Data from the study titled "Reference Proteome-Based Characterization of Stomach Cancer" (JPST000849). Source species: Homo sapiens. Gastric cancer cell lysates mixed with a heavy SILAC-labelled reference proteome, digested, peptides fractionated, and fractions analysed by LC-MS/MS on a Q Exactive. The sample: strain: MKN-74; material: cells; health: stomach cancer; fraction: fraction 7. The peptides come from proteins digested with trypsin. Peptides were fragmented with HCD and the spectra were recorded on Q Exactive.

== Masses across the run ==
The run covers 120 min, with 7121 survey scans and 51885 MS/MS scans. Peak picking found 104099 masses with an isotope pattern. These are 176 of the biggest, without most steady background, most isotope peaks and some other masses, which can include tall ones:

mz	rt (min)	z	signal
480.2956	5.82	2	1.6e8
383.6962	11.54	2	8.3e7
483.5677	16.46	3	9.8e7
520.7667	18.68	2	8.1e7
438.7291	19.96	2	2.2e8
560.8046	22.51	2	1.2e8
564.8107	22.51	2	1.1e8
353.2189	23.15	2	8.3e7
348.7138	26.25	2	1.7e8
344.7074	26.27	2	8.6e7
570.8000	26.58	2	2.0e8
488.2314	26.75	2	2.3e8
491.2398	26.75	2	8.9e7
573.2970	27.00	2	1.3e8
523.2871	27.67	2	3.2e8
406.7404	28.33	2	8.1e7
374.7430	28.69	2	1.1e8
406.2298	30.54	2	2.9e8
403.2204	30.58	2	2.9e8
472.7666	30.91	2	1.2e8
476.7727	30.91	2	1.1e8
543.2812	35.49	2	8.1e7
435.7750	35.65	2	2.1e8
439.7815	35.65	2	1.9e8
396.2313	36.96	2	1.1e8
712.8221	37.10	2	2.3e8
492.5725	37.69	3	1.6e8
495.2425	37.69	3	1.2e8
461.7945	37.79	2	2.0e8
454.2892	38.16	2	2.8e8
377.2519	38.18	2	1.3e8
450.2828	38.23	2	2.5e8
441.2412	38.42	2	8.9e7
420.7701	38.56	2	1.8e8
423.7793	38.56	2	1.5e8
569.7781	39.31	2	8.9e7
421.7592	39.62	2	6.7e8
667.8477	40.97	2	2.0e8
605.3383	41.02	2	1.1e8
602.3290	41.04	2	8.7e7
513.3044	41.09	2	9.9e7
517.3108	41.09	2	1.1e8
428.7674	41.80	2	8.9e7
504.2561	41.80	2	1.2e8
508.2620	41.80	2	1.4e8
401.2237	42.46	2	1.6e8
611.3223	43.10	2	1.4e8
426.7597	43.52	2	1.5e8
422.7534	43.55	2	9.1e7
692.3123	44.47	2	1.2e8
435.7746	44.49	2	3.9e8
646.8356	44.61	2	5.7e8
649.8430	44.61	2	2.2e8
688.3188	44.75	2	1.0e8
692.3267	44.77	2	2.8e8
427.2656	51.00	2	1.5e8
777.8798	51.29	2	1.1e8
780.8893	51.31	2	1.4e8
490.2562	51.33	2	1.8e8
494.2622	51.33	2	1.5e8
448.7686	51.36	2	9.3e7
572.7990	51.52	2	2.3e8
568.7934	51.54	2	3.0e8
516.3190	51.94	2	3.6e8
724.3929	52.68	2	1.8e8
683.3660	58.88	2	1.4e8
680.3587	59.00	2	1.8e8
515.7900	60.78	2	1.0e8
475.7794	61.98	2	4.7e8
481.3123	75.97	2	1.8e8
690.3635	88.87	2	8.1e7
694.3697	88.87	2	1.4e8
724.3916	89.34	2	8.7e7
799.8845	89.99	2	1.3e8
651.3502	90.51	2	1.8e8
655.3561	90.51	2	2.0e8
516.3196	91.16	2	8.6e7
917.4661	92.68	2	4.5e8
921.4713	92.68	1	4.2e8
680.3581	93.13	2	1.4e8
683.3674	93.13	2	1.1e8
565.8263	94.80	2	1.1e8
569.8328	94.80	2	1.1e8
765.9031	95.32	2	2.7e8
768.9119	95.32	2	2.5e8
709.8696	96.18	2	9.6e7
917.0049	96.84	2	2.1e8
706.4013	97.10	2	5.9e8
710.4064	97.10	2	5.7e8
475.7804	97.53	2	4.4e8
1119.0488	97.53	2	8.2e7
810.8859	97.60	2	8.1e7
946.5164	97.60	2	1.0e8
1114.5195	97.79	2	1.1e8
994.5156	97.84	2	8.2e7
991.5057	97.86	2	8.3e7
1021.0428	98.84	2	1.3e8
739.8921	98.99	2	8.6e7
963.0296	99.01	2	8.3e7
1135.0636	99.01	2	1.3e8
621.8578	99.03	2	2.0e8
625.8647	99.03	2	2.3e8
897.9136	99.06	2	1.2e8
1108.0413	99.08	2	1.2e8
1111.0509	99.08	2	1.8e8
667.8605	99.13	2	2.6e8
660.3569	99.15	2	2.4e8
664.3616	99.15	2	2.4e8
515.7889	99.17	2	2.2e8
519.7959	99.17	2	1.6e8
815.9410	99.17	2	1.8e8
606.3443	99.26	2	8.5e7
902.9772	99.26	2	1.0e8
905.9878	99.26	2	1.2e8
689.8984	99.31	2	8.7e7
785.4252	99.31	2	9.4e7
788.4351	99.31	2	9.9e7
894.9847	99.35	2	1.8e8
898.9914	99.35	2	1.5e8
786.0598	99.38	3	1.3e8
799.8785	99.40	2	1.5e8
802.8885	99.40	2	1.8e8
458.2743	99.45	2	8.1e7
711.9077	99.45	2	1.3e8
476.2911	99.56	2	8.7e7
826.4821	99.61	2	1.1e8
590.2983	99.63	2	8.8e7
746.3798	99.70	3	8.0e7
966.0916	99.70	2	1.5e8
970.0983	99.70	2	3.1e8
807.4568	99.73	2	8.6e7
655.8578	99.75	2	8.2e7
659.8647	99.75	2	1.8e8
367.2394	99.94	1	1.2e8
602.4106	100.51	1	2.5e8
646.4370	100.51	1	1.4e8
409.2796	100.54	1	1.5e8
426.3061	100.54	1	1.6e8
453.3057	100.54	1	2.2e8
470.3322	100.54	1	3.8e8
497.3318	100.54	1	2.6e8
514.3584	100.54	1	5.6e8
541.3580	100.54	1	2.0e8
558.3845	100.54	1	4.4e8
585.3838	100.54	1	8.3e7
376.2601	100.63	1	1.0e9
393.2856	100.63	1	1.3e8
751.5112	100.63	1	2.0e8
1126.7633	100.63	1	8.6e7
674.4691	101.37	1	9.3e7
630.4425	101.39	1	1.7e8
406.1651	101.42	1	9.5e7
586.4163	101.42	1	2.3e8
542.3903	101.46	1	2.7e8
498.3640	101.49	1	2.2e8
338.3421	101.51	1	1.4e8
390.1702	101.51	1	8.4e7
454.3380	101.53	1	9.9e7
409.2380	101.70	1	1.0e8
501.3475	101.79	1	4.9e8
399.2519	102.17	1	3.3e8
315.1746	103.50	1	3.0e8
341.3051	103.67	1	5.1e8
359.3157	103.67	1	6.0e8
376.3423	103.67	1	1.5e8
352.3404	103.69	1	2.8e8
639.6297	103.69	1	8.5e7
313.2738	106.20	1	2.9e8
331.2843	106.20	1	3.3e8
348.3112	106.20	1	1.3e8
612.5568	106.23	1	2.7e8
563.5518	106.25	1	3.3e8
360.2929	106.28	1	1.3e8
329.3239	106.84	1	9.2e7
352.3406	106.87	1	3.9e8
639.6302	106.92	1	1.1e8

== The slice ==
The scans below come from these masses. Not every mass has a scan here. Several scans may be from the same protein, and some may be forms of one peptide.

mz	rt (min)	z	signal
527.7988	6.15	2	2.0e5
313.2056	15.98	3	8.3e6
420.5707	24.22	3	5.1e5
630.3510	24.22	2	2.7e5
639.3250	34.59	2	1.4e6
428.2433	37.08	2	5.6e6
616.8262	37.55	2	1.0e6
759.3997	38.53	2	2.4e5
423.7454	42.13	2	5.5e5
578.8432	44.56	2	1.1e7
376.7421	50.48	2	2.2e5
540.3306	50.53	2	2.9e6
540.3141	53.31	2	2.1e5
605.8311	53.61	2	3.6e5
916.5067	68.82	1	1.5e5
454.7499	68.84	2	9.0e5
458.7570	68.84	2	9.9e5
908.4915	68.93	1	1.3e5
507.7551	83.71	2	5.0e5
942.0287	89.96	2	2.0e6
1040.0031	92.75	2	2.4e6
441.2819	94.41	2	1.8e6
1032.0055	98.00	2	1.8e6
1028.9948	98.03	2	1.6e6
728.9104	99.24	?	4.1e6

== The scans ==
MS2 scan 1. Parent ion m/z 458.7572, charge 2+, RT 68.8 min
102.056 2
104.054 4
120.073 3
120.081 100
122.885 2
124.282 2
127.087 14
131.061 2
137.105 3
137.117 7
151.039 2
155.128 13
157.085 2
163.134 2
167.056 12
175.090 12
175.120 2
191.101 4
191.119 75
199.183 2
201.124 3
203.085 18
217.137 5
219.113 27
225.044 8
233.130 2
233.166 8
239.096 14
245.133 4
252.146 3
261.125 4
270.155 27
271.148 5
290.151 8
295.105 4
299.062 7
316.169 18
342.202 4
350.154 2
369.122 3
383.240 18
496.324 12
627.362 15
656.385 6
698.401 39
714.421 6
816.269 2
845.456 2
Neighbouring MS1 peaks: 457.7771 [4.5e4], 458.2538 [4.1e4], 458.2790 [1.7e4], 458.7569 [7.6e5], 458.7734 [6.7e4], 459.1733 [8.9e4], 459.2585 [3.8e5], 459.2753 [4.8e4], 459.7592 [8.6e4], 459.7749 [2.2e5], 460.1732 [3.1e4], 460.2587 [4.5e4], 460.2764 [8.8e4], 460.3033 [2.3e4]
Explained peaks:
ion	m/z
y1	155.128
y2	270.155
y3	383.240
y4	496.324
y5	627.362
y6	698.401
b2	219.113
b3	290.151
y1-18	137.117
y2-18	252.146
a2	191.119
internal-AM-28	175.090
internal-AM	203.085
internal-MI-28	217.137
internal-MI	245.133
internal-AMI	316.169
internal-IID	342.202
internal-FAM	350.154
imm M	104.054
imm F	120.081
Candidate peptides:
1. AFAMIIDK(+8) - 0.99
From: Poly(rC)-binding protein 2 (PCBP2, Q15366) (or a close relative)

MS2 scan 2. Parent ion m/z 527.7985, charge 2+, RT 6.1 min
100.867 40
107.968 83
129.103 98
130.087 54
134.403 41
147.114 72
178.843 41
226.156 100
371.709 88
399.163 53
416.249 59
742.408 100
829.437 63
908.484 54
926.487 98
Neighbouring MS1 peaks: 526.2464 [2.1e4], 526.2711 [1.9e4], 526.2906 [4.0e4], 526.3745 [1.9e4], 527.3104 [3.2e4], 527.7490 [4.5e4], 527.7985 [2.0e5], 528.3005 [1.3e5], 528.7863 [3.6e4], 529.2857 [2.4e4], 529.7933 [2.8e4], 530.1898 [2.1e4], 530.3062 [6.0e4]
Explained peaks:
ion	m/z
y1	147.114
y4	416.249
y8	742.408
y8(2+)	371.709
y9	829.437
y10	926.487
b2	226.156
b10	908.484
y1-18	129.103
y1-17	130.087
Candidate peptides:
1. KPSPAASPATK - 0.99
From: MICAL-like protein 1 (MICALL1, Q8N3F8)

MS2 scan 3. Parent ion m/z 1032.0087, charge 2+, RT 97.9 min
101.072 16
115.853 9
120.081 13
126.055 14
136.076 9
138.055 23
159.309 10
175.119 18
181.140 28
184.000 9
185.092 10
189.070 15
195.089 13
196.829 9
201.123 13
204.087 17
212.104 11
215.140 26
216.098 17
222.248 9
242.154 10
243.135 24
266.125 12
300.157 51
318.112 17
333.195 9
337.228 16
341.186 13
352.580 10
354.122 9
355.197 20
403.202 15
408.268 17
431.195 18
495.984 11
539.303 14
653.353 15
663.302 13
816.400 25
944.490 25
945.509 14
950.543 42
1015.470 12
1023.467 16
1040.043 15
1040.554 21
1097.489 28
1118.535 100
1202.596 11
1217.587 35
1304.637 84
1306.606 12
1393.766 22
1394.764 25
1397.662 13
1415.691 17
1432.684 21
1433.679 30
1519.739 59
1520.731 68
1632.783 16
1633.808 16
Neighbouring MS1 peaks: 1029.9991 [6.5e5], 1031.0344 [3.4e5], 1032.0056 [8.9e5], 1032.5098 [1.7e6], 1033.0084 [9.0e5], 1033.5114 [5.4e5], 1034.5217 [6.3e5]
Explained peaks:
ion	m/z
y1	181.140
y3	337.228
y4	408.268
y5	539.303
y6	653.353
y7	816.400
y8	944.490
y10	1118.535
y11	1217.587
y12	1304.637
y13	1432.684
y14	1519.739
y15	1632.783
b2	243.135
b3	300.157
b4	431.195
y13-17	1415.691
b10-17	1015.470
a2	215.140
a4	403.202
internal-GM	189.070
internal-LS	201.123
internal-SQ	216.098
internal-EGM	318.112
imm Q	101.072
imm Y	136.076
y13 iso1	1433.679
y14 iso1	1520.731
Candidate peptides:
1. LEGMLSQSVSSQYNMAGVR(+6) - 0.99
From: Methylosome subunit pICln (CLNS1A, P54105)

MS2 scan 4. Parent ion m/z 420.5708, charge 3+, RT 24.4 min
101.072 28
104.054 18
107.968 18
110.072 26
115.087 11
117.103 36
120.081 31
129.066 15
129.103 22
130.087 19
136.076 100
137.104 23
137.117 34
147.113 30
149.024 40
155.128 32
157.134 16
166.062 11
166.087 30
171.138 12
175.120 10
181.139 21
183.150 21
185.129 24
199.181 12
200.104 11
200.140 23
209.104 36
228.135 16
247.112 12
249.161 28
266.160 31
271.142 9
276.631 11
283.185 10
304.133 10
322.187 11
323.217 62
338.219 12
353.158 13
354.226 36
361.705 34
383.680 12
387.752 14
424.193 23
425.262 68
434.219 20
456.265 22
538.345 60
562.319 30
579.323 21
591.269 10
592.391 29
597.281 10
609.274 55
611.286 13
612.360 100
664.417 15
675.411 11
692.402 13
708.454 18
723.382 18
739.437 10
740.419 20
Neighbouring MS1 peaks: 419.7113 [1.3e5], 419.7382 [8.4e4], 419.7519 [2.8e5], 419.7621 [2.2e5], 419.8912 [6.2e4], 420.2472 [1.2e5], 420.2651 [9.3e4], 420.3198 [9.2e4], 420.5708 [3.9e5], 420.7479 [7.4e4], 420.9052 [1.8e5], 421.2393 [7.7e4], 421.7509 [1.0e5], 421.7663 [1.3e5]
Explained peaks:
ion	m/z
y1	155.128
y2	283.185
y3	354.226
y4	425.262
y5	538.345
y7	708.454
b2	209.104
b4	353.158
b5	424.193
b6(2+)	276.631
b7	609.274
y1-18	137.117
y2-17	266.160
b7-18	591.269
internal-AAQ	271.142
imm Q	101.072
imm H	110.072
Candidate peptides:
1. AHSGAQGLLAAQK(+8) - 0.99
From: Tyrosine--tRNA ligase, mitochondrial (YARS2, Q9Y2Z4)

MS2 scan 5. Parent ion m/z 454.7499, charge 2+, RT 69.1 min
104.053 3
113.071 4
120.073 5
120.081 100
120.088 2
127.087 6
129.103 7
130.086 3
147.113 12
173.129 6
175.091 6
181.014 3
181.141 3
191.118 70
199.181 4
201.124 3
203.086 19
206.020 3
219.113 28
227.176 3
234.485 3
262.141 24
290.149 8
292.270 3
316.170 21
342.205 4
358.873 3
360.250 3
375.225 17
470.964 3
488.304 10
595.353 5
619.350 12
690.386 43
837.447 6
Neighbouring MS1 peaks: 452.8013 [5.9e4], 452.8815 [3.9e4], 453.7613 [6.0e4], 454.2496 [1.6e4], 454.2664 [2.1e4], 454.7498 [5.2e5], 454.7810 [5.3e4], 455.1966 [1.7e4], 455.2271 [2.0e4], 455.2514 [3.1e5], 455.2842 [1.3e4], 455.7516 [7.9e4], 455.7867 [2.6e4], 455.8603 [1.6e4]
Relative to scan 1, this peptide measures about 8.01 Da lighter. Shared peaks include scan 1's b2 and b3. Moved by the same mass: scan 1's y1 to 147.113, y2 to 262.141, y3 to 375.225, y4 to 488.304, y5 to 619.350.
Explained peaks:
ion	m/z
y1	147.113
y2	262.141
y3	375.225
y4	488.304
y5	619.350
y6	690.386
y7	837.447
b2	219.113
b3	290.149
y1-18	129.103
y1-17	130.086
a2	191.118
internal-AM-28	175.091
internal-II-28	199.181
internal-AM	203.086
internal-II	227.176
internal-AMI	316.170
internal-IID	342.205
imm M	104.053
imm F	120.081
Candidate peptides:
1. AFAMIIDK - 0.99
From: Poly(rC)-binding protein 2 (PCBP2, Q15366) (or a close relative)

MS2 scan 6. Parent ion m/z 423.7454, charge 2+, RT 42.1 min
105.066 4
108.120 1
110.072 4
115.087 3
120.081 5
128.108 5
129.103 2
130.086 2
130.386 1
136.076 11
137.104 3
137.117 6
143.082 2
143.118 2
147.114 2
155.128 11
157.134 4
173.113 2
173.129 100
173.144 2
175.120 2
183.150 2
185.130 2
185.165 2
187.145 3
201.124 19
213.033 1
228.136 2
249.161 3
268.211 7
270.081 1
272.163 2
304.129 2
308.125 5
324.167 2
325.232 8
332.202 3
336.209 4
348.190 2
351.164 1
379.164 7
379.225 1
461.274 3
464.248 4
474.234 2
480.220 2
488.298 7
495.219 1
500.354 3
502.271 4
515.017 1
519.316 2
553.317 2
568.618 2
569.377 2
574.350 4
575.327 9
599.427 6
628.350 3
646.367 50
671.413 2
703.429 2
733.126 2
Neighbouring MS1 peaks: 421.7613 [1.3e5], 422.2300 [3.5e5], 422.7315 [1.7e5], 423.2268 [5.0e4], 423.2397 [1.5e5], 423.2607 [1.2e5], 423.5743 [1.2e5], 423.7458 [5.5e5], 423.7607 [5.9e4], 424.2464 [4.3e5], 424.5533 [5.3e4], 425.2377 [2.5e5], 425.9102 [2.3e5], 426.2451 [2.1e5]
Explained peaks:
ion	m/z
y1	155.128
y2	268.211
y3	325.232
y4	488.298
y5	575.327
y6	646.367
b2	201.124
b3	272.163
y1-18	137.117
y6-18	628.350
a2	173.129
internal-LA-28	157.134
internal-LA	185.130
internal-SYG	308.125
internal-ASYG	379.164
imm Y	136.076
Candidate peptides:
1. SLASYGLK(+8) - 0.99
From: Protein DDI1 homolog 2 (DDI2, Q5TDH0)

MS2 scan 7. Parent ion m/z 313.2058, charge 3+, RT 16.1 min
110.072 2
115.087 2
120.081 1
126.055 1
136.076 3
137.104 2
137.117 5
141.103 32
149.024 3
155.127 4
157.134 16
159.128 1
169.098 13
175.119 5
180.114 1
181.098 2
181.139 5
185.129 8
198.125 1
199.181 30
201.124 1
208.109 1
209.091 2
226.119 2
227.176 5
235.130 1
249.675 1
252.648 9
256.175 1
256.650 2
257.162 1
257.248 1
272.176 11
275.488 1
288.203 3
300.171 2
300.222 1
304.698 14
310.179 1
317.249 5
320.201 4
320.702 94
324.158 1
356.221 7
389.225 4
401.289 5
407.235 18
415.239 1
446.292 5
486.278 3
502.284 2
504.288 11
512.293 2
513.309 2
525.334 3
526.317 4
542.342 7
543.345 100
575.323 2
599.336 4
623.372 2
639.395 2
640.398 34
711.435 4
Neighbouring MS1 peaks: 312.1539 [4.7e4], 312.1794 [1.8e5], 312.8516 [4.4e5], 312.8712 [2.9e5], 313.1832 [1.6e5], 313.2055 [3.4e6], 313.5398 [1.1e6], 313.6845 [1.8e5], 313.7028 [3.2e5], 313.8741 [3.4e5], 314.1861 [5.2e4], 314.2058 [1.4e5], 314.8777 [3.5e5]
Explained peaks:
ion	m/z
y4(2+)	256.175
y6	639.395
y6(2+)	320.201
b2	227.176
y3-17(2+)	198.125
a2	199.181
imm H	110.072
y6(2+) iso1	320.702
y6 iso1	640.398
Candidate peptides:
1. LLAGAVKHK selected as M+1 - 0.30
From: PSME3-interacting protein (PSME3IP1, Q9GZU8), if the peptide is right

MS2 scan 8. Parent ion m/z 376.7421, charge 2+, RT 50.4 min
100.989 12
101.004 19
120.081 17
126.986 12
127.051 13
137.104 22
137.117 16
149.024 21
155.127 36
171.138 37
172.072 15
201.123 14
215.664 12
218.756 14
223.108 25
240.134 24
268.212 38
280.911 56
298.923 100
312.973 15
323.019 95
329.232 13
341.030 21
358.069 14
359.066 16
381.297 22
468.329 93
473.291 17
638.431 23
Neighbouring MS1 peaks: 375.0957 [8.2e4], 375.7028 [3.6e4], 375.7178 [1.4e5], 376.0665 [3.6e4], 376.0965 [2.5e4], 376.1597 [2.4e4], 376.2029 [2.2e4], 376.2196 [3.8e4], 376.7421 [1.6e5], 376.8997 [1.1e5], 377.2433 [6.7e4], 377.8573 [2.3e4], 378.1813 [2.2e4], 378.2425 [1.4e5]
Explained peaks:
ion	m/z
y1	155.127
y2	268.212
y3	381.297
y4	468.329
y6	638.431
b2	172.072
y1-18	137.117
Candidate peptides:
1. NGLSLLK(+8) - 0.99
From: Tyrosine--tRNA ligase, mitochondrial (YARS2, Q9Y2Z4)

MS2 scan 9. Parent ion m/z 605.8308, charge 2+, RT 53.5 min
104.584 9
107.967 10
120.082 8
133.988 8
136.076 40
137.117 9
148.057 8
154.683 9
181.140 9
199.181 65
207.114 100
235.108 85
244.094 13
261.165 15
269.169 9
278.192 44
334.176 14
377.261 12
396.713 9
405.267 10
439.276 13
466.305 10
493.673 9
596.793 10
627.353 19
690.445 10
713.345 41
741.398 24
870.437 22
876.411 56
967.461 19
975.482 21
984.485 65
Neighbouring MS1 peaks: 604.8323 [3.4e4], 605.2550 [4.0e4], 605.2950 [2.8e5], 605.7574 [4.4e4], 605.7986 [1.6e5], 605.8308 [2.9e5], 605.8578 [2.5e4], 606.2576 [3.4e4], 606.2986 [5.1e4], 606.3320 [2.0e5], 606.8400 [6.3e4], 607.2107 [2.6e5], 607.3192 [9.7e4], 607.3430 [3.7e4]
Explained peaks:
ion	m/z
y1	181.140
y2	278.192
y3	377.261
y5	627.353
y6	741.398
y7	870.437
y8	984.485
y2-17	261.165
y8-17	967.461
a2	199.181
internal-NE	244.094
imm Y	136.076
Candidate peptides:
1. LLNENSYVPR(+6) - 0.99
From: Transferrin receptor protein 1 (TFRC, P02786)

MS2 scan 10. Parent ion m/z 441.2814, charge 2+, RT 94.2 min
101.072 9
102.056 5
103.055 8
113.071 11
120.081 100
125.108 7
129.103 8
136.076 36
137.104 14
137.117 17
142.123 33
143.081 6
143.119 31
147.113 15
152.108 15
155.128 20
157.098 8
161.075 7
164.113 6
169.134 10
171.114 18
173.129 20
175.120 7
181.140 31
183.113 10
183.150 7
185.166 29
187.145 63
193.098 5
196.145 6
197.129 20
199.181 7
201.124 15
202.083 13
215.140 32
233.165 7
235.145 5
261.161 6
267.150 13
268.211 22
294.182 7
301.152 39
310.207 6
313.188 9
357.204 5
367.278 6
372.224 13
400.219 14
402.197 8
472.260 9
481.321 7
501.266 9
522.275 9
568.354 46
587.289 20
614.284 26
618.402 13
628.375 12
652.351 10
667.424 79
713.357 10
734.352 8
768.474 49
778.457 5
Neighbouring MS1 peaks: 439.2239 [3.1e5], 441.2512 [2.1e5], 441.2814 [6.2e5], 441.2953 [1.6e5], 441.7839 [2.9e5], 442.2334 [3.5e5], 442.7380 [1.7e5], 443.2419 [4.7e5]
Explained peaks:
ion	m/z
y1	155.128
y2	268.211
y3	367.278
y4	481.321
y5	568.354
y6	667.424
y7	768.474
b2	215.140
y1-18	137.117
b2-18	197.129
a2	187.145
internal-VSN	301.152
internal-VSNV	400.219
internal-TVSN	402.197
Candidate peptides:
1. LTVSNVLK(+8) - 0.99
From: Transferrin receptor protein 1 (TFRC, P02786)

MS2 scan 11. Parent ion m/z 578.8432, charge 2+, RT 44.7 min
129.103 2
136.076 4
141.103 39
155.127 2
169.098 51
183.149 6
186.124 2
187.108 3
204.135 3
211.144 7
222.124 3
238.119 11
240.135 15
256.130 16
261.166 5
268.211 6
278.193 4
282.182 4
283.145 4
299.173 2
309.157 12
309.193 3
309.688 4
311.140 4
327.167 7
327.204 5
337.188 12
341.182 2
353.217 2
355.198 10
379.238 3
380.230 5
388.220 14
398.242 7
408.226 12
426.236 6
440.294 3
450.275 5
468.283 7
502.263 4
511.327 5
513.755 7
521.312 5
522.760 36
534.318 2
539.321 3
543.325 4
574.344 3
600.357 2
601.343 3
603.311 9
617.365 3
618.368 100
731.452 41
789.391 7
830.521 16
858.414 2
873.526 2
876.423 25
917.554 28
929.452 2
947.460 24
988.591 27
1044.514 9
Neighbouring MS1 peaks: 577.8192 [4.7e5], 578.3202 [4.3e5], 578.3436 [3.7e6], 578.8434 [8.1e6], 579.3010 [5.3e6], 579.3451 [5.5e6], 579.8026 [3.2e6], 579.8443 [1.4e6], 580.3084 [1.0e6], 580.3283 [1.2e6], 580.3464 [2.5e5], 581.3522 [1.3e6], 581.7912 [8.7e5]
Explained peaks:
ion	m/z
y2	278.193
y3	379.238
y4	450.275
y5	521.312
y6	618.368
y6(2+)	309.688
y7	731.452
y8	830.521
y9	917.554
y10	988.591
y11(2+)	543.325
b2	169.098
b3	240.135
b4	327.167
b5	426.236
b6	539.321
y2-17	261.166
y6-18	600.357
y6-17	601.343
y11-18(2+)	534.318
b3-18	222.124
b4-18	309.157
b5-18	408.226
a2	141.103
a4	299.173
a5	398.242
a6	511.327
internal-LP-28	183.149
internal-SV	187.108
internal-LP	211.144
internal-PAS-18	238.119
internal-PAS	256.130
internal-LPA	282.182
internal-PAAT	341.182
internal-LPAA	353.217
internal-PASV	355.198
internal-PASVL	468.283
Candidate peptides:
1. APASVLPAATPR(+6) - 0.99
From: cAMP-dependent protein kinase type II-alpha regulatory subunit (PRKAR2A, P13861)

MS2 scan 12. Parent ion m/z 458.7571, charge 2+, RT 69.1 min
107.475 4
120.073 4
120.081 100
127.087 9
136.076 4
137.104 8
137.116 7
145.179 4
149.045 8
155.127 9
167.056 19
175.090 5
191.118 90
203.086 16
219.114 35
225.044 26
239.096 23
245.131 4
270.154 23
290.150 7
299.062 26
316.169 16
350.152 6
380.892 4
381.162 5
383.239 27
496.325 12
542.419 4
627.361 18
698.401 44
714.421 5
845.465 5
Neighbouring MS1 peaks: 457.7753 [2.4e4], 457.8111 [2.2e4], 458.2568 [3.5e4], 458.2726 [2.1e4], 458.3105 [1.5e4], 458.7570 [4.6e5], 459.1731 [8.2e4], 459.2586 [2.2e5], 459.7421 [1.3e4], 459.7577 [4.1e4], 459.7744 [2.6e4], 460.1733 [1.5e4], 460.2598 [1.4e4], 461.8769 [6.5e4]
Same precursor as scan 1 and at about the same time. Shared peaks include that scan's b2, b3, y1, y2, y3, y4, y5 and y6.
Explained peaks:
ion	m/z
y1	155.127
y2	270.154
y3	383.239
y4	496.325
y5	627.361
y6	698.401
y7	845.465
b2	219.114
b3	290.150
y1-18	137.116
a2	191.118
internal-AM-28	175.090
internal-AM	203.086
internal-MI	245.131
internal-AMI	316.169
internal-FAM	350.152
imm F	120.081
Candidate peptides:
1. AFAMIIDK(+8) - 0.99
From: Poly(rC)-binding protein 2 (PCBP2, Q15366) (or a close relative)

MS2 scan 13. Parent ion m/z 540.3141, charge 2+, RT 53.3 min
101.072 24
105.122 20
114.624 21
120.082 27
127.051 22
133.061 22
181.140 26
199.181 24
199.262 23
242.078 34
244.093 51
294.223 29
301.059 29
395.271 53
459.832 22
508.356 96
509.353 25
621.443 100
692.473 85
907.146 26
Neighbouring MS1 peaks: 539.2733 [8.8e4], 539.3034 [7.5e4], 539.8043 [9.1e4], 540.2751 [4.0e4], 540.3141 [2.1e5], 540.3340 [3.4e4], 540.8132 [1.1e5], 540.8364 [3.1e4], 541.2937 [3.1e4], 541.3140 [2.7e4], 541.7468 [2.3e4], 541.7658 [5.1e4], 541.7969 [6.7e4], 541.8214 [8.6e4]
Explained peaks:
ion	m/z
y1	181.140
y2	294.223
y3	395.271
y4	508.356
y5	621.443
y6	692.473
b2-18	127.051
b3-18	242.078
internal-DQ	244.093
imm Q	101.072
Candidate peptides:
1. GSDQAIITLR(+6) - 0.99
From: Basigin (BSG, P35613)

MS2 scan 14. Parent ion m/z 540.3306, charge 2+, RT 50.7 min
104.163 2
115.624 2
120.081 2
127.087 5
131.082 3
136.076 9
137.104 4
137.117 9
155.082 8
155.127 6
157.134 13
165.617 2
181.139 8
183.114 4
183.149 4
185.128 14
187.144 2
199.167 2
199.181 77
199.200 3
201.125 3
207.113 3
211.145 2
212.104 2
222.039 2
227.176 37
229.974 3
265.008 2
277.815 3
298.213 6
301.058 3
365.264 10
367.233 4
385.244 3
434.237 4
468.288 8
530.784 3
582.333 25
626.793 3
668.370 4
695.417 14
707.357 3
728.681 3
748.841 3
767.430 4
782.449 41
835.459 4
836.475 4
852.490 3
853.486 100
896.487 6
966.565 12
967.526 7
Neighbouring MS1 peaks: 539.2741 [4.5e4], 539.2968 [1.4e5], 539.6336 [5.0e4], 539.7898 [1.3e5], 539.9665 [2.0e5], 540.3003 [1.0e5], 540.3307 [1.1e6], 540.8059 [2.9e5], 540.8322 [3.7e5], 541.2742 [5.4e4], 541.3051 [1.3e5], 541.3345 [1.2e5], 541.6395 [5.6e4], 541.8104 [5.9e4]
Explained peaks:
ion	m/z
y1	181.139
y4	468.288
y5	582.333
y6	695.417
y7	782.449
y8	853.486
y9	966.565
b2	227.176
b3	298.213
b4	385.244
b4-18	367.233
a2	199.181
internal-LA-28	157.134
internal-SI-18	183.114
internal-LA	185.128
internal-SI	201.125
Candidate peptides:
1. LLASINSTVR(+6) - 0.99
From: DNA damage-binding protein 1 (DDB1, Q16531)

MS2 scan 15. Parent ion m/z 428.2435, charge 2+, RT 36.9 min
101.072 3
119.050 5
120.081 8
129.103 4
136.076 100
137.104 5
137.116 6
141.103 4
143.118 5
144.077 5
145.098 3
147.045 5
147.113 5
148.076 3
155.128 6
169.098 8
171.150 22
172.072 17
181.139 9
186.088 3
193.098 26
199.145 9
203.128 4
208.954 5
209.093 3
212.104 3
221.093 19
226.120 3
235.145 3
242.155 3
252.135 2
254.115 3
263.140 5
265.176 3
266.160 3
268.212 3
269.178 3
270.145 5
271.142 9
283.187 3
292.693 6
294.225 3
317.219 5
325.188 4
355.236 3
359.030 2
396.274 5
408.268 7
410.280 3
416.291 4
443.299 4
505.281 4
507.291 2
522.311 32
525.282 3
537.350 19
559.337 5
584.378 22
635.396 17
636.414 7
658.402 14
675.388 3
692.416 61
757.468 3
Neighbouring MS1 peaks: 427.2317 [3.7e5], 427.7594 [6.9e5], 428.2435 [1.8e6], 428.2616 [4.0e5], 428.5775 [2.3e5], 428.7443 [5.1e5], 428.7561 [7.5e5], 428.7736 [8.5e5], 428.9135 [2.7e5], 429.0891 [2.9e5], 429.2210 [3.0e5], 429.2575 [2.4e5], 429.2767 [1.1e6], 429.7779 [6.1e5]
Explained peaks:
ion	m/z
y1	181.139
y2	294.225
y3	408.268
y4	522.311
y5	635.396
y6	692.416
b2	221.093
y4-17	505.281
y6-17	675.388
a2	193.098
imm Y	136.076
Candidate peptides:
1. YGINNIR(+6) - 0.99
From: Phenylalanine--tRNA ligase alpha subunit (FARSA, Q9Y285)

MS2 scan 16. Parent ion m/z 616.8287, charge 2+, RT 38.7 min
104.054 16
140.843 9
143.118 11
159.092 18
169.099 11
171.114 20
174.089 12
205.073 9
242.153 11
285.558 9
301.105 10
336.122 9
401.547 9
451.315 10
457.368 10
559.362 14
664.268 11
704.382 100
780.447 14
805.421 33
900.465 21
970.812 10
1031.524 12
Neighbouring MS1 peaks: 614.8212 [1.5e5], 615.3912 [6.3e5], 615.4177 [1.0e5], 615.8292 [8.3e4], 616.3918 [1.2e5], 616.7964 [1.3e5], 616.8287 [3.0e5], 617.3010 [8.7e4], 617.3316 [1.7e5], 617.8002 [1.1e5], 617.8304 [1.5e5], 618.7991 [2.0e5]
Explained peaks:
ion	m/z
y7	704.382
y8	805.421
b2	171.114
b3	242.153
a2	143.118
internal-PA	169.099
imm W	159.092
Candidate peptides:
1. VAAWTPGPASNR(+6) - 0.85
From: Tonsoku-like protein (TONSL, Q96HA7)

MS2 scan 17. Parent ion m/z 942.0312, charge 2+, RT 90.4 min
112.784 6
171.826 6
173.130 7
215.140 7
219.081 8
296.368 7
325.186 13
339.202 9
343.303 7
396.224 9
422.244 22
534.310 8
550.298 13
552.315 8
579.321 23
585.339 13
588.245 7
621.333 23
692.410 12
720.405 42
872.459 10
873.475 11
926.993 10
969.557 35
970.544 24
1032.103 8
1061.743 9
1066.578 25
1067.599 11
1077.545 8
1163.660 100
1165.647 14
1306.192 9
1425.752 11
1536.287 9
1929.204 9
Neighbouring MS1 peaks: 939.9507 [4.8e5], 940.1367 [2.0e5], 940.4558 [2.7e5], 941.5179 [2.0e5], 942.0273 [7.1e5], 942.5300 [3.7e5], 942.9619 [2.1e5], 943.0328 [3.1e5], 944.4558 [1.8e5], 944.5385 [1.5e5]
Explained peaks:
ion	m/z
y5	579.321
y9	969.557
y11	1163.660
b5	422.244
b6	550.298
b7	621.333
b8	720.405
a8	692.410
internal-PVQ	325.186
internal-PVQA	396.224
internal-PPPPPV	585.339
Candidate peptides:
1. PAGPVQAVPPPPPVPTEPK(+8) - 0.90
From: Splicing factor 3A subunit 1 (SF3A1, Q15459)

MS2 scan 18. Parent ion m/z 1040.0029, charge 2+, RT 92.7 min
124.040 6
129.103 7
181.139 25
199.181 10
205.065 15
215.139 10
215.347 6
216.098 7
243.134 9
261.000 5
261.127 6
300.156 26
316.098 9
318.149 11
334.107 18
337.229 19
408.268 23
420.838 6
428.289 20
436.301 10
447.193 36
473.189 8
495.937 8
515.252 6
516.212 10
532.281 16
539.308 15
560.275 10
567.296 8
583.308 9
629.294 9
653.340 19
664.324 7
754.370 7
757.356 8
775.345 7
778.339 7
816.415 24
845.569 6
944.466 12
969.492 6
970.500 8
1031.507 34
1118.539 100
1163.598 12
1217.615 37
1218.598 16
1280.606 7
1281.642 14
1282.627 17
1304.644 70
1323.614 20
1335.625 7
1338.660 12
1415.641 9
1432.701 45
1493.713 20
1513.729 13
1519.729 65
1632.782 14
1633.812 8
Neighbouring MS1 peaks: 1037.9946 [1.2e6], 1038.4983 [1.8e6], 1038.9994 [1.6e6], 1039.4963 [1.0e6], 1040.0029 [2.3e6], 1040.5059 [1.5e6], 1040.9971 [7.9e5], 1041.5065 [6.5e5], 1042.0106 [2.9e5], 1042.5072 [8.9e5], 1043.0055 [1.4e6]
Relative to scan 3, this peptide measures about 15.99 Da heavier. Shared peaks include that scan's y3, y4, y5, y7, y10, y12, y13 and y14. Moved by the same mass: scan 3's b4 to 447.193.
Explained peaks:
ion	m/z
y1	181.139
y3	337.229
y4	408.268
y5	539.308
y7	816.415
y8	944.466
y9	1031.507
y10	1118.539
y11	1217.615
y12	1304.644
y13	1432.701
y14	1519.729
b2	243.134
b3	300.156
b4	447.193
b5	560.275
b6-64	583.308
b6-18	629.294
b7-18	757.356
a2	215.139
a5	532.281
internal-GM(ox)	205.065
internal-SQ	216.098
internal-M(ox)L	261.127
internal-EGM(ox)-18	316.098
internal-GM(ox)L	318.149
internal-EGM(ox)	334.107
Candidate peptides:
1. LEGM(ox)LSQSVSSQYNMAGVR(+6) - 0.99
From: Methylosome subunit pICln (CLNS1A, P54105)

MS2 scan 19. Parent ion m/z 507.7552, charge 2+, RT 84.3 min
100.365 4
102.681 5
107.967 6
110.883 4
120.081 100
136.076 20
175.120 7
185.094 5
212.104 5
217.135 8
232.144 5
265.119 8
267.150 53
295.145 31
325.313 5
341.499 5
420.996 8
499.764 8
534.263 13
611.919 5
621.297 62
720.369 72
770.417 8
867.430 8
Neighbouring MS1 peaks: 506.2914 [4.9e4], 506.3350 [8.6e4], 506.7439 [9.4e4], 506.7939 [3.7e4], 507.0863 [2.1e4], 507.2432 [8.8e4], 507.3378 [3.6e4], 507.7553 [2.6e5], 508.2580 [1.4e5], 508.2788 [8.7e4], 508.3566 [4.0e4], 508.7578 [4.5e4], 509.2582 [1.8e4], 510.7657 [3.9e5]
Explained peaks:
ion	m/z
y1	175.120
y2	232.144
y5	534.263
y6	621.297
y7	720.369
y8	867.430
b2	295.145
a2	267.150
imm F	120.081
Candidate peptides:
1. FFVSSSQGR - 0.99
From: Basigin (BSG, P35613)

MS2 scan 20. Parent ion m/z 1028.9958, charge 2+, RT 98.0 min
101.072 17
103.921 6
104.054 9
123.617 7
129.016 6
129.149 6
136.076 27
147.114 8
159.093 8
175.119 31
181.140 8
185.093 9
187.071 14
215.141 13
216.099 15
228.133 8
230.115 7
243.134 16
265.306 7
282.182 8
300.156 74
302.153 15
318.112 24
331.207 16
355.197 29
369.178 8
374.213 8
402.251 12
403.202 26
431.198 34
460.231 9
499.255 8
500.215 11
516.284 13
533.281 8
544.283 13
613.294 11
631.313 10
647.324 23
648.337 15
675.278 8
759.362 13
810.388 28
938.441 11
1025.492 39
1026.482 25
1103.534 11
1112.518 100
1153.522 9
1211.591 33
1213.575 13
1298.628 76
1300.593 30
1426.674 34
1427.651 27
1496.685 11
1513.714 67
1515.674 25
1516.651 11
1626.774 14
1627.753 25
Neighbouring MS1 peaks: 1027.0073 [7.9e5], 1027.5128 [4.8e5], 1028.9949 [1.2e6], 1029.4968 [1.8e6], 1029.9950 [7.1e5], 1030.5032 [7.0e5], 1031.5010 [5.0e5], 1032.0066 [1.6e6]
Against scan 3, the neutral mass is about 6.03 Da lighter. Shared peaks include that scan's b2, b3 and b4. Moved by the same mass: that scan's y1 to 175.119, y3 to 331.207, y4 to 402.251, y5 to 533.281, y6 to 647.324.
Explained peaks:
ion	m/z
y1	175.119
y3	331.207
y4	402.251
y5	533.281
y6	647.324
y7	810.388
y8	938.441
y9	1025.492
y10	1112.518
y11	1211.591
y12	1298.628
y13	1426.674
y14	1513.714
y15	1626.774
b2	243.134
b3	300.156
b4	431.198
b5	544.283
b6	631.313
b7	759.362
y14-17	1496.685
b6-18	613.294
a2	215.141
a4	403.202
a5	516.284
internal-EG	187.071
internal-SQ	216.099
internal-AGV	228.133
internal-GML	302.153
internal-EGM	318.112
imm Q	101.072
imm M	104.054
imm Y	136.076
Candidate peptides:
1. LEGMLSQSVSSQYNMAGVR - 0.99
From: Methylosome subunit pICln (CLNS1A, P54105)

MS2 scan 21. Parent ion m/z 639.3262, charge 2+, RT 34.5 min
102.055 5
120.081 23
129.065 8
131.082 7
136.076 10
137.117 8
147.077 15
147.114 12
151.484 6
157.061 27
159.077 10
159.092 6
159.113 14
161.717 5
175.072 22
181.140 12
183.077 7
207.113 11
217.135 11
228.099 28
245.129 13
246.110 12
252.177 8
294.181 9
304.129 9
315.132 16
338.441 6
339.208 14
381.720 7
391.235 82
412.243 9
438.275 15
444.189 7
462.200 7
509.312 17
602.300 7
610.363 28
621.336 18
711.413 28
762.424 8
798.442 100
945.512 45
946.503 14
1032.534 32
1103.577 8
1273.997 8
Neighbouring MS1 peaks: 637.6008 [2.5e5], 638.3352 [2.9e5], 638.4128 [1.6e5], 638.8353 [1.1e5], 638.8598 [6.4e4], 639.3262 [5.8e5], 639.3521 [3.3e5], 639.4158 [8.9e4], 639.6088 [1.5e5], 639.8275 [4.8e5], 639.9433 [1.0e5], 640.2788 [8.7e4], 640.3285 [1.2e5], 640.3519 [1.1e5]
Explained peaks:
ion	m/z
y1	181.140
y2	252.177
y3	339.208
y4	438.275
y5	509.312
y6	610.363
y7	711.413
y8	798.442
y9	945.512
y10	1032.534
y11	1103.577
b2	175.072
b3	246.110
b2-18	157.061
b3-18	228.099
b4-18	315.132
b5-18	462.200
a2	147.077
internal-SA-28	131.082
internal-SA	159.077
imm F	120.081
Candidate peptides:
1. SSASFSTTAVSAR(+6) - 0.99
From: Syntaxin-binding protein 1 (STXBP1, P61764)

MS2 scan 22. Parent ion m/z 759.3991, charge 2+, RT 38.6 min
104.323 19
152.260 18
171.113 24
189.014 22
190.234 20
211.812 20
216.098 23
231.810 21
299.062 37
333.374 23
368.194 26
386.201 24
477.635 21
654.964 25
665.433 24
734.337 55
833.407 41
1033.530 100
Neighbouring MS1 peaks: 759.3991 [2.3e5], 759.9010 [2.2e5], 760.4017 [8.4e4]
Explained peaks:
ion	m/z
y8	734.337
y9	833.407
y11	1033.530
b2	171.113
b4	386.201
b4-18	368.194
internal-SQ	216.098
Candidate peptides:
1. LGSQVSLVSGSSSSSK(+8) - 0.90
From: Protein KIBRA (WWC1, Q8IX03)

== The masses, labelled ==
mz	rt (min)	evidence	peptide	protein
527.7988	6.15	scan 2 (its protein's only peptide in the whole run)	KPSPAASPATK	MICALL1 (rests on one peptide)
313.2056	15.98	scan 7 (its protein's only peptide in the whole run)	LLAGAVKHK selected as M+1 (only a guess)	PSME3IP1, if the peptide is right (rests on one peptide)
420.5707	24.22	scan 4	AHSGAQGLLAAQK(+8)	YARS2
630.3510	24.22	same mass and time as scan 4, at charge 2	AHSGAQGLLAAQK(+8)	YARS2
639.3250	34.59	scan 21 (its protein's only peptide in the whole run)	SSASFSTTAVSAR(+6)	STXBP1 (rests on one peptide)
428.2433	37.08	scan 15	YGINNIR(+6)	FARSA
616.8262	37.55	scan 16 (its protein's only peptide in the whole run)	VAAWTPGPASNR(+6)	TONSL (rests on one peptide)
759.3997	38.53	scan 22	LGSQVSLVSGSSSSSK(+8)	WWC1
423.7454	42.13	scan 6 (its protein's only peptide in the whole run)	SLASYGLK(+8)	DDI2 (rests on one peptide)
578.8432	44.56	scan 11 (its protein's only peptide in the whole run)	APASVLPAATPR(+6)	PRKAR2A (rests on one peptide)
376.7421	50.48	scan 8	NGLSLLK(+8)	YARS2
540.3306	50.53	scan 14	LLASINSTVR(+6)	DDB1
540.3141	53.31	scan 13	GSDQAIITLR(+6)	BSG
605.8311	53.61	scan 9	LLNENSYVPR(+6)	TFRC
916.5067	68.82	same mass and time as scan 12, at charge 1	AFAMIIDK(+8)	PCBP2 (or a close relative)
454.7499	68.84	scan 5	AFAMIIDK	PCBP2 (or a close relative)
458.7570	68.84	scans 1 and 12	AFAMIIDK(+8)	PCBP2 (or a close relative)
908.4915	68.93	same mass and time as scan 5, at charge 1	AFAMIIDK	PCBP2 (or a close relative)
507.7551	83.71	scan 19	FFVSSSQGR	BSG
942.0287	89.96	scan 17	PAGPVQAVPPPPPVPTEPK(+8)	SF3A1
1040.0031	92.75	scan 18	LEGM(ox)LSQSVSSQYNMAGVR(+6)	CLNS1A
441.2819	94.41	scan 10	LTVSNVLK(+8)	TFRC
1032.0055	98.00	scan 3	LEGMLSQSVSSQYNMAGVR(+6)	CLNS1A
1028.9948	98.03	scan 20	LEGMLSQSVSSQYNMAGVR	CLNS1A
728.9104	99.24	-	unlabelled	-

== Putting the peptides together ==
- Scans 4 and 8: 2 peptides of Tyrosine--tRNA ligase, mitochondrial (YARS2, Q9Y2Z4). These scans cover residues 31-43 and 457-463 of its 477 residues.
- Scans 9 and 10: 2 peptides of Transferrin receptor protein 1 (TFRC, P02786). These scans cover residues 146-155 and 375-382 of its 760 residues.
- Scans 13 and 19: 2 peptides of Basigin (BSG, P35613). These scans cover residues 274-282 and 308-317 of its 385 residues.